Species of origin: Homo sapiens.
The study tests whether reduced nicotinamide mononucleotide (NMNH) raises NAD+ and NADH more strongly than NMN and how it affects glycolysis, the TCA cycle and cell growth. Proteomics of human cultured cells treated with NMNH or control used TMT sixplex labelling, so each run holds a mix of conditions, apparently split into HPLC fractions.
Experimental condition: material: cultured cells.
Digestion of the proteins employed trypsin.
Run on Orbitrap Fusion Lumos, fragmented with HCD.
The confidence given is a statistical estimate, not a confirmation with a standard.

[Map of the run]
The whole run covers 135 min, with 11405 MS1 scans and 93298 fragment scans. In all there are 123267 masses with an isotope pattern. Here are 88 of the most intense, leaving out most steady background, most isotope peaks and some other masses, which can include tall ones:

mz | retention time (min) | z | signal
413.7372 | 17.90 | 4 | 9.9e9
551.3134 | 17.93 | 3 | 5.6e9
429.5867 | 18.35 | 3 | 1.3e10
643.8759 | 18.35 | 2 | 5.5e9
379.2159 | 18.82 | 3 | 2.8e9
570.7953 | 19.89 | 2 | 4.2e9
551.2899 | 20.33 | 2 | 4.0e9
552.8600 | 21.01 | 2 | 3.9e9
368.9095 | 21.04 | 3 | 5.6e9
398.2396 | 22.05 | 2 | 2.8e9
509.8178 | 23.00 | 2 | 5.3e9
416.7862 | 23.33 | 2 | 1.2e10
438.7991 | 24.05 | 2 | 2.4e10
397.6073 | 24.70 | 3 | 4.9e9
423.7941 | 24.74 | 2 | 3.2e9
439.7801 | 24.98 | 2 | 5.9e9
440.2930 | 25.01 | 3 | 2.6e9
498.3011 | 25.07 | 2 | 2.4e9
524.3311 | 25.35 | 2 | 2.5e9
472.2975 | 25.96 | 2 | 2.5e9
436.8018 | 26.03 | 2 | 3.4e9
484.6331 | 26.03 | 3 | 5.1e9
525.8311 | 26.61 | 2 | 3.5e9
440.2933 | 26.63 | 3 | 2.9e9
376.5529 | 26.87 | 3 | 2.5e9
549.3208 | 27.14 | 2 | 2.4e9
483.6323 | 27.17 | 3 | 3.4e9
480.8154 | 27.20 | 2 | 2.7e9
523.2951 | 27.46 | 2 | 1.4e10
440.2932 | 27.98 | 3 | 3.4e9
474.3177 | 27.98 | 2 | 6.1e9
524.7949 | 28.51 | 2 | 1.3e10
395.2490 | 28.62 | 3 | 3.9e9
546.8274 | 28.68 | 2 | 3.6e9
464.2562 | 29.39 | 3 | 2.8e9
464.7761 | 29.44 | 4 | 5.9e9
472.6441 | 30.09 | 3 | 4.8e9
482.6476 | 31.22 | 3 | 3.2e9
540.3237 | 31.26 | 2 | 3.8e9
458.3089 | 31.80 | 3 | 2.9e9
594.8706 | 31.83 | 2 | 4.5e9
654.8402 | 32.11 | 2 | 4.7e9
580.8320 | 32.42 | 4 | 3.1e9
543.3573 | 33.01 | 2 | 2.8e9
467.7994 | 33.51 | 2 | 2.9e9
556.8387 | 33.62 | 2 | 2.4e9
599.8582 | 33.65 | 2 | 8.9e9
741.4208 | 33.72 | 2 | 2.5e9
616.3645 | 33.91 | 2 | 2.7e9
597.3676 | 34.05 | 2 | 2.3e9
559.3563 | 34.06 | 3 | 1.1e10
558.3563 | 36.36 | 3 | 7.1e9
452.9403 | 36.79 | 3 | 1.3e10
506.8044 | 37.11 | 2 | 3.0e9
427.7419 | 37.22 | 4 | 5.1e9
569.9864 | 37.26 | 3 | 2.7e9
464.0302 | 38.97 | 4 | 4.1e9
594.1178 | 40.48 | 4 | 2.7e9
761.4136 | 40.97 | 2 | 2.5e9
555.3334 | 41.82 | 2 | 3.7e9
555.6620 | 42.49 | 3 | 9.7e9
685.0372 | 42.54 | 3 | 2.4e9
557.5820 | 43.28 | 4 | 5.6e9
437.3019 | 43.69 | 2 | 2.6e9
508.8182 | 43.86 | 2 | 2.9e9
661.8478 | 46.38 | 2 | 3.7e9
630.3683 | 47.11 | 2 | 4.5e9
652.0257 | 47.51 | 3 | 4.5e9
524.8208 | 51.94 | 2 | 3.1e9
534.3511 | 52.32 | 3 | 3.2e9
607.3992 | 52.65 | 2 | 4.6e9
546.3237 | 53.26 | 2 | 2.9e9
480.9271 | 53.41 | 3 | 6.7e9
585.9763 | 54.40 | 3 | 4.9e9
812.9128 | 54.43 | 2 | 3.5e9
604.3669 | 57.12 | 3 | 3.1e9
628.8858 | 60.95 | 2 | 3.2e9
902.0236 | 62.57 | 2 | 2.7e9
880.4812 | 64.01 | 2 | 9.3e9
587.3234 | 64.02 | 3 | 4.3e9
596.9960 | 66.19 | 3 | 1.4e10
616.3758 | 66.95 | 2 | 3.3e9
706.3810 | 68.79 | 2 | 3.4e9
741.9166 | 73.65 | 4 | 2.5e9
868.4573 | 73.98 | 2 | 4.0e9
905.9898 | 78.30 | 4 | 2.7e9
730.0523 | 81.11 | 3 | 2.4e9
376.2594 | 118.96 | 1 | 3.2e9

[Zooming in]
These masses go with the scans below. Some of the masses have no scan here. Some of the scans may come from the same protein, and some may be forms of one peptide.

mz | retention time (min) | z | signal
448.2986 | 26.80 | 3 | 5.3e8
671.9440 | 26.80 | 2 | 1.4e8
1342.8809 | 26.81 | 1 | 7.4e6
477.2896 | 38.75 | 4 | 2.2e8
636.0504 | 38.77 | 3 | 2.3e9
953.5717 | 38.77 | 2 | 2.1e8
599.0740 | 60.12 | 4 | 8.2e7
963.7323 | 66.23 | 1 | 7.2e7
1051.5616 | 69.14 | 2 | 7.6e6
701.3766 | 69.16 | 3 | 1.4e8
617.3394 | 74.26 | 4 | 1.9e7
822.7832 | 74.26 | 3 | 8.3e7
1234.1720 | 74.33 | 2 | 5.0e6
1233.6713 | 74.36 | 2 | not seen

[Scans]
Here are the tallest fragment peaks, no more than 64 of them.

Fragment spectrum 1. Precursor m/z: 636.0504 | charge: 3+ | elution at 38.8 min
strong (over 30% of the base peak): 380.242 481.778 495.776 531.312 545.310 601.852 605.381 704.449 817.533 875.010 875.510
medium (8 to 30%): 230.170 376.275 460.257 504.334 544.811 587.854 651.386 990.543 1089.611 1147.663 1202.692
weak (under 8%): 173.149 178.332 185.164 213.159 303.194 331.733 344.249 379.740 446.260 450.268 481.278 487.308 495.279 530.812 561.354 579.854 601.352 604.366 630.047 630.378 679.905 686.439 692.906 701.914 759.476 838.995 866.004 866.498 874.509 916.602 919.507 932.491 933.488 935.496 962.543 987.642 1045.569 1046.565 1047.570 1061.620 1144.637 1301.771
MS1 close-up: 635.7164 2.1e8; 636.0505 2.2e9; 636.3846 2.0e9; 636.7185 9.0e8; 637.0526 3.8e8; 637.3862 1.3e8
What each peak is:
545.31: b6++
601.85: b7++
495.78: b5++
605.38: y3
380.24: b3++
704.45: y4
817.53: y5
230.17: tag ion
651.39: b8++
376.28: y1
504.33: y2
460.26: b4++
1089.61: b6
990.54: b5
1202.69: b7
1147.66: y8
916.60: y6
630.38: prec-NH3+++
701.91: b9++
692.91: b9-H2O++
487.31: y2-NH3
759.48: b3
1301.77: b8
962.54: a5
630.05: prec-H2O+++
1061.62: a6
987.64: y7
185.16: internal-VI-CO
919.51: b4
303.19: y3++
213.16: internal-VI
686.44: y4-H2O
Best match: [TMT6plex]-GK[TMT6plex]DC[Carbamidomethyl]AVIVTQK[TMT6plex]
Confidence: 0.99
From: Proteasome subunit alpha type-6 (PSMA6, P60900)

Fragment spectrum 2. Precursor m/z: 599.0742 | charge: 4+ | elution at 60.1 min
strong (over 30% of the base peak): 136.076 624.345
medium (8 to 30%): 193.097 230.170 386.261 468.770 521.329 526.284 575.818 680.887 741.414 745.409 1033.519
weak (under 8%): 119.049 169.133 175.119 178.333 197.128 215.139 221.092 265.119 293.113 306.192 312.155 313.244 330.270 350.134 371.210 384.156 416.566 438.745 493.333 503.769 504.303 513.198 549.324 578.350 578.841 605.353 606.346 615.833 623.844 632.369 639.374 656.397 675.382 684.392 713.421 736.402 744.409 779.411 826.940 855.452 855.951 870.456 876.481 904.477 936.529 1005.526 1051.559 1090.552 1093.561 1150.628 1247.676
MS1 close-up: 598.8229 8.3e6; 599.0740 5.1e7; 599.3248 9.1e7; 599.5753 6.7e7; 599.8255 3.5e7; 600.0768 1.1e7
What each peak is:
624.35: y8++
136.08: immonium Y
521.33: b2
468.77: y5++
230.17: tag ion
1033.52: b6
741.41: b4
680.89: y9++
526.28: y6++
745.41: y10++
575.82: y7++
193.10: internal-YG-CO
169.13: internal-PV-CO
293.11: internal-YE
1247.68: y8
416.57: y8+++
221.09: internal-YG
684.39: b3
578.35: internal-K[TMT6plex]YG
312.16: internal-PVD
615.83: y8-NH3++
855.95: y12++ iso1
904.48: b5
826.94: y11++
855.45: y12++
876.48: a5
1005.53: a6
175.12: y1
736.40: y10-H2O++
1051.56: y6
350.13: internal-GYE
197.13: internal-PV
675.38: y3-NH3
265.12: internal-YE-CO
936.53: y5
713.42: a4
656.40: a3
384.16: internal-YGY
371.21: b4++
493.33: a2
513.20: internal-YGYE
1150.63: y7
504.30: b2-NH3
Best match: YK[TMT6plex]YGYEIPVDMLC[Carbamidomethyl]K[TMT6plex]R
Confidence: 0.99
From: Proteasome subunit alpha type-6 (PSMA6, P60900)

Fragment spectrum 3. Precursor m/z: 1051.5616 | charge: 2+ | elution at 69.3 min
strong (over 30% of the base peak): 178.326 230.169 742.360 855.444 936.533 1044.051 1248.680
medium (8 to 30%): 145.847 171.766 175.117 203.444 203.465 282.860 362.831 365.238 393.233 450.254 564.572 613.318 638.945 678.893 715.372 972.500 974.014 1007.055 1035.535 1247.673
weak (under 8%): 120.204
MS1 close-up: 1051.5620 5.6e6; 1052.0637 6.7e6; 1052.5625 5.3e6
Relative to scan 2, this peptide measures about 291.16 Da lighter. Shared peaks include scan 2's y1, y5 and y8. Moved by the same mass: scan 2's b3 to 393.23 (b1 here), b4 to 450.25 (b2 here), b5 to 613.32 (b3 here), b6 to 742.36 (b4 here).
What each peak is:
230.17: tag ion
742.36: b4
936.53: y5
855.44: b5
1247.67: y8
175.12: y1
613.32: b3
450.25: b2
393.23: b1
365.24: a1
Best match: [TMT6plex]-YGYEIPVDMLC[Carbamidomethyl]K[TMT6plex]R
Confidence: 0.99
From: Proteasome subunit alpha type-6 (PSMA6, P60900)

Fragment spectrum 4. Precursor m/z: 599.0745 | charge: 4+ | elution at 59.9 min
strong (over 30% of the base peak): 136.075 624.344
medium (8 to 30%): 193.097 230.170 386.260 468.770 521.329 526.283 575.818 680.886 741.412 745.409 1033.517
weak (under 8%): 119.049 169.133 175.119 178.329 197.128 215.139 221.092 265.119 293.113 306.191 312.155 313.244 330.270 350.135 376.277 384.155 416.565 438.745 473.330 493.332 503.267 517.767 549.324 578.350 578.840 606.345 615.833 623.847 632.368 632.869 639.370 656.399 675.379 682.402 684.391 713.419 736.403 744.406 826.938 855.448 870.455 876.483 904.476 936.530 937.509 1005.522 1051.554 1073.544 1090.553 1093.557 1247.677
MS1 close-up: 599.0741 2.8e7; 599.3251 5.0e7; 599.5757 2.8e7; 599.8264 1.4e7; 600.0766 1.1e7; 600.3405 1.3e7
The same precursor as scan 2 and at about the same time. Shared peaks include that scan's y7++, y8, y8++, y8+++, y9++, y10++, y11++ and y12++.
What each peak is:
624.34: y8++
136.08: immonium Y
521.33: b2
468.77: y5++
230.17: tag ion
680.89: y9++
741.41: b4
1033.52: b6
526.28: y6++
575.82: y7++
745.41: y10++
193.10: internal-YG-CO
169.13: internal-PV-CO
1247.68: y8
293.11: internal-YE
221.09: internal-YG
684.39: b3
416.57: y8+++
312.16: internal-PVD
578.35: internal-K[TMT6plex]YG
904.48: b5
855.45: y12++
615.83: y8-NH3++
876.48: a5
175.12: y1
826.94: y11++
1051.55: y6
265.12: internal-YE-CO
736.40: y10-H2O++
675.38: y3-NH3
350.14: internal-GYE
1005.52: a6
197.13: internal-PV
713.42: a4
936.53: y5
656.40: a3
493.33: a2
384.16: internal-YGY
517.77: y6-NH3++
Best match: YK[TMT6plex]YGYEIPVDMLC[Carbamidomethyl]K[TMT6plex]R
Confidence: 0.99
From: Proteasome subunit alpha type-6 (PSMA6, P60900)

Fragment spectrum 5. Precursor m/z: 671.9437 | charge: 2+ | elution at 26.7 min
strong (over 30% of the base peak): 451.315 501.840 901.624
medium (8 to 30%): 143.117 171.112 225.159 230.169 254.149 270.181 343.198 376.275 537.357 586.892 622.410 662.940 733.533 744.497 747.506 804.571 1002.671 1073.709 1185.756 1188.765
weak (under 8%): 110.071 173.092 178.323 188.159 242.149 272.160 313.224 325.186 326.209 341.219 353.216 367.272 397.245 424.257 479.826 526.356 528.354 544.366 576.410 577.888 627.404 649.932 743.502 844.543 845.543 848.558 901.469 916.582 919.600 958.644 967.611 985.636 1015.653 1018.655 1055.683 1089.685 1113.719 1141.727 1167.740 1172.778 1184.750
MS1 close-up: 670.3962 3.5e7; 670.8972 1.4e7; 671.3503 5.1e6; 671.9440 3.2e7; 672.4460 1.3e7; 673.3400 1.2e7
What each peak is:
901.62: y4
451.32: y4++
501.84: y5++
171.11: b2
586.89: y7++
537.36: y6++
1002.67: y5
230.17: tag ion
1073.71: y6
270.18: b3
143.12: a2
622.41: y8++
376.28: y1
662.94: prec-H2O++
733.53: y2
804.57: y3
254.15: internal-VAT-H2O
343.20: internal-AVAT
341.22: b4
272.16: internal-VAT
1172.78: y7
967.61: b8
242.15: internal-AVA
528.35: y6-H2O++
526.36: internal-PAK[TMT6plex]
313.22: a4
577.89: y7-H2O++
424.26: b5-H2O
173.09: internal-AT
627.40: internal-TPAK[TMT6plex]
985.64: y5-NH3
Best match: VAVATPAK[TMT6plex]K[TMT6plex]
Confidence: 0.99
From: Nucleolin (NCL, P19338)

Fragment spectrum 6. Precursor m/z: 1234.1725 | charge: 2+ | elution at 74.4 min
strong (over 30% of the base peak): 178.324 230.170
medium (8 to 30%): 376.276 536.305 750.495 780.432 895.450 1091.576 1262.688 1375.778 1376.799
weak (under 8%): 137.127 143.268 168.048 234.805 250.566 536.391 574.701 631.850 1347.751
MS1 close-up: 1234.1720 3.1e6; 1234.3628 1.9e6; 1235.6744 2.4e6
What each peak is:
230.17: tag ion
536.31: y2
1091.58: y7
1262.69: b6
780.43: y4
376.28: y1
1375.78: b7
750.50: b2
895.45: y5
Best match: [TMT6plex]-YK[TMT6plex]YGYEIPVDMLC[Carbamidomethyl]K[TMT6plex] at M+1
Confidence: 0.99
From: Proteasome subunit alpha type-6 (PSMA6, P60900)

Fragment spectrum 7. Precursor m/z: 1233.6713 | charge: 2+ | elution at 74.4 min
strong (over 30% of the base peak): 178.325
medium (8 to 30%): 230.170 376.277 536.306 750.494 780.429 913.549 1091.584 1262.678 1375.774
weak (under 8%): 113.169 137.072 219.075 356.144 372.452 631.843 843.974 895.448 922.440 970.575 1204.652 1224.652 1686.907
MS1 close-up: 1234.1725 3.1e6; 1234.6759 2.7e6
What each peak is:
1091.58: y7
230.17: tag ion
1262.68: b6
780.43: y4
1375.77: b7
536.31: y2
750.49: b2
913.55: b3
376.28: y1
1686.91: b10
970.58: b4
1224.65: prec-H2O++
843.97: b10++
1204.65: y8
895.45: y5
Best match: [TMT6plex]-YK[TMT6plex]YGYEIPVDMLC[Carbamidomethyl]K[TMT6plex]
Confidence: 0.99
From: Proteasome subunit alpha type-6 (PSMA6, P60900)

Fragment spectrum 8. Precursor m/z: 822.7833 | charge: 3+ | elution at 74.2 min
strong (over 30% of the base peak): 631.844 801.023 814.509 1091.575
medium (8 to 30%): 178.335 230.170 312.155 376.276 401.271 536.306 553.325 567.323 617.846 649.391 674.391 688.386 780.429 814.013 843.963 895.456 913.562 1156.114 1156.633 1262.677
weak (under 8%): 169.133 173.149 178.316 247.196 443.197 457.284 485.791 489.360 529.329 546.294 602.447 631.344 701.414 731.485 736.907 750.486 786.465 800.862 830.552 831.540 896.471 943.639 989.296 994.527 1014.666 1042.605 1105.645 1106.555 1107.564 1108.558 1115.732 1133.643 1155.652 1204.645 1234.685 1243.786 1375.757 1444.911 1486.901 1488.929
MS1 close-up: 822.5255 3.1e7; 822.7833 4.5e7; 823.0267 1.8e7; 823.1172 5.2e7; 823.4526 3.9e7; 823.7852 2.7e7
The same neutral mass as scan 7, in a different charge state and at about the same time. Shared peaks include that scan's b7, b10++, y1, y2, y4, y5, y7 and y8.
What each peak is:
631.84: b6++
1091.58: y7
230.17: tag ion
688.39: b7++
536.31: y2
376.28: y1
895.46: y5
1262.68: b6
567.32: b5++
780.43: y4
843.96: b10++
312.16: internal-PVD
649.39: y3
913.56: b3
994.53: y6
1375.76: b7
485.79: b4++
1234.69: a6
1133.64: b5
443.20: internal-PVDM
1204.65: y8
750.49: b2
546.29: y7++
736.91: b8++
1105.65: a5
457.28: b3++
Best match: [TMT6plex]-YK[TMT6plex]YGYEIPVDMLC[Carbamidomethyl]K[TMT6plex]
Confidence: 0.99
From: Proteasome subunit alpha type-6 (PSMA6, P60900)

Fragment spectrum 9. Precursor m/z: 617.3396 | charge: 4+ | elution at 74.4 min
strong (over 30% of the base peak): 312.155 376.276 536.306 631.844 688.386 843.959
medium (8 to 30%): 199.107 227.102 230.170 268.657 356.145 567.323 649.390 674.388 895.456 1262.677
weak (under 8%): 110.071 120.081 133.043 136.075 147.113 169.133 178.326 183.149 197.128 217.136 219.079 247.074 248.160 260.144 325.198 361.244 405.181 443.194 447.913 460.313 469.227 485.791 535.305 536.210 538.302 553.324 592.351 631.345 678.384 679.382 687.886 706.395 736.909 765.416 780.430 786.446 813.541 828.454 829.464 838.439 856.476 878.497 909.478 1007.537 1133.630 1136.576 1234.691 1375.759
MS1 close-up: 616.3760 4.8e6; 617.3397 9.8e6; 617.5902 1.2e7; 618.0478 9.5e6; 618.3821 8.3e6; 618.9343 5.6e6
Same neutral mass as scan 8, at another charge and at about the same time. Shared peaks include scan 8's b7++, b8++, b10++, y1, y2, y3, y4 and y5.
What each peak is:
631.84: b6++
536.31: y2
688.39: b7++
843.96: b10++
376.28: y1
312.16: internal-PVD
649.39: y3
230.17: tag ion
895.46: y5
567.32: b5++
1262.68: b6
268.66: y2++
169.13: internal-PV-CO
1375.76: b7
780.43: y4
786.45: b9++
485.79: b4++
736.91: b8++
197.13: internal-PV
325.20: y3++
909.48: b11++
136.08: immonium Y
260.14: y2-NH3++
679.38: b7-H2O++
443.19: internal-PVDM
133.04: immonium C(cam)
219.08: internal-DM-CO
247.07: internal-DM
1234.69: a6
1133.63: b5
Best match: [TMT6plex]-YK[TMT6plex]YGYEIPVDMLC[Carbamidomethyl]K[TMT6plex]
Confidence: 0.99
From: Proteasome subunit alpha type-6 (PSMA6, P60900)

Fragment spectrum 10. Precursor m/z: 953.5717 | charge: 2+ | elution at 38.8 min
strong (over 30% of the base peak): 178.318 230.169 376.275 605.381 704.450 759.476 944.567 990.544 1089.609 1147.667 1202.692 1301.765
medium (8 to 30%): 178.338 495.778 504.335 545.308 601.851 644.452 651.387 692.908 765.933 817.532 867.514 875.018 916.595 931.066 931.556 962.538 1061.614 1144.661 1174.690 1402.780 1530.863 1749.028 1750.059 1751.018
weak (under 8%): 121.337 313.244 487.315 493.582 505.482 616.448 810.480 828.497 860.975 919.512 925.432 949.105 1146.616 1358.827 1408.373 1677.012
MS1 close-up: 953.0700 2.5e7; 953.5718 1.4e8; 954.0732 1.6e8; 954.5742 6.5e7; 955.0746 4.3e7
The same neutral mass as scan 1, at another charge and at about the same time. The peaks in common include scan 1's b8++, y1, y2, y3, y4, y5, y6 and y8.
What each peak is:
230.17: tag ion
605.38: y3
759.48: b3
1202.69: b7
376.28: y1
1089.61: b6
1301.77: b8
990.54: b5
704.45: y4
1147.67: y8
944.57: prec-H2O++
504.34: y2
817.53: y5
601.85: b7++
545.31: b6++
651.39: b8++
1061.61: a6
916.60: y6
765.93: b10++
644.45: b2
1530.86: b10
692.91: b9-H2O++
495.78: b5++
919.51: b4
810.48: y10++
616.45: a2
Best match: [TMT6plex]-GK[TMT6plex]DC[Carbamidomethyl]AVIVTQK[TMT6plex]
Confidence: 0.99
From: Proteasome subunit alpha type-6 (PSMA6, P60900)

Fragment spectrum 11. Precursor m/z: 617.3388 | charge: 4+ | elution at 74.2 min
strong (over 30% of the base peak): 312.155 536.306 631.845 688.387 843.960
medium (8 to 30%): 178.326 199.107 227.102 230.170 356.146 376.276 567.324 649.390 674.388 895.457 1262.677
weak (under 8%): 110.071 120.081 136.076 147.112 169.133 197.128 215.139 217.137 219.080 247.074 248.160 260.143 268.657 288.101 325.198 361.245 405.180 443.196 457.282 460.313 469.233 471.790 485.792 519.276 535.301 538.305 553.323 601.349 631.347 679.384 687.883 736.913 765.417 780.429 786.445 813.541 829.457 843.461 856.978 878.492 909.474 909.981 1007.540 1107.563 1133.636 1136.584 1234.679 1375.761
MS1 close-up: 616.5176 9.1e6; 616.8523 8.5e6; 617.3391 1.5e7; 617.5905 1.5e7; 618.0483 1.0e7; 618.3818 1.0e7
The same neutral mass as scan 7, at another charge and at about the same time. Shared peaks include scan 7's b6, b7, b10++, y1, y2, y4 and y5.
What each peak is:
631.85: b6++
536.31: y2
688.39: b7++
843.96: b10++
312.16: internal-PVD
376.28: y1
649.39: y3
895.46: y5
230.17: tag ion
567.32: b5++
1262.68: b6
1375.76: b7
169.13: internal-PV-CO
268.66: y2++
736.91: b8++
786.45: b9++
780.43: y4
485.79: b4++
197.13: internal-PV
325.20: y3++
909.98: b11++ iso1
136.08: immonium Y
219.08: internal-DM-CO
909.47: b11++
247.07: internal-DM
679.38: b7-H2O++
519.28: y2-NH3
443.20: internal-PVDM
260.14: y2-NH3++
1133.64: b5
457.28: b3++
1234.68: a6
Best match: [TMT6plex]-YK[TMT6plex]YGYEIPVDMLC[Carbamidomethyl]K[TMT6plex]
Confidence: 0.99
From: Proteasome subunit alpha type-6 (PSMA6, P60900)

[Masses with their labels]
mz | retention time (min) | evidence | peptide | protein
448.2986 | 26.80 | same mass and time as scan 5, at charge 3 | VAVATPAK[TMT6plex]K[TMT6plex] | NCL
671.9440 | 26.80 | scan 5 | VAVATPAK[TMT6plex]K[TMT6plex] | NCL
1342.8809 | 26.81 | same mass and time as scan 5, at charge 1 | VAVATPAK[TMT6plex]K[TMT6plex] | NCL
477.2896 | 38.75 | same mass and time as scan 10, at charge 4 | [TMT6plex]-GK[TMT6plex]DC[Carbamidomethyl]AVIVTQK[TMT6plex] | PSMA6
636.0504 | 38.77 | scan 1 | [TMT6plex]-GK[TMT6plex]DC[Carbamidomethyl]AVIVTQK[TMT6plex] | PSMA6
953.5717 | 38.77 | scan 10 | [TMT6plex]-GK[TMT6plex]DC[Carbamidomethyl]AVIVTQK[TMT6plex] | PSMA6
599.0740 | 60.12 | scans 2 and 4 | YK[TMT6plex]YGYEIPVDMLC[Carbamidomethyl]K[TMT6plex]R | PSMA6
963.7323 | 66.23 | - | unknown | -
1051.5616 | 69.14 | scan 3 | [TMT6plex]-YGYEIPVDMLC[Carbamidomethyl]K[TMT6plex]R | PSMA6
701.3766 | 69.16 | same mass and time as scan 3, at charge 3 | [TMT6plex]-YGYEIPVDMLC[Carbamidomethyl]K[TMT6plex]R | PSMA6
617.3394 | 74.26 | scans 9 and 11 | [TMT6plex]-YK[TMT6plex]YGYEIPVDMLC[Carbamidomethyl]K[TMT6plex] | PSMA6
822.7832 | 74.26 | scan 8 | [TMT6plex]-YK[TMT6plex]YGYEIPVDMLC[Carbamidomethyl]K[TMT6plex] | PSMA6
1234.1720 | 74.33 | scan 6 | [TMT6plex]-YK[TMT6plex]YGYEIPVDMLC[Carbamidomethyl]K[TMT6plex] at M+1 | PSMA6
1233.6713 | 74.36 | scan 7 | [TMT6plex]-YK[TMT6plex]YGYEIPVDMLC[Carbamidomethyl]K[TMT6plex] | PSMA6

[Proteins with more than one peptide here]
- Scans 1, 2, 3, 4, 6, 7, 8, 9, 10 and 11: 4 peptides of Proteasome subunit alpha type-6 (PSMA6, P60900). These scans cover residues 44-54 and 103-117 of its 246 residues.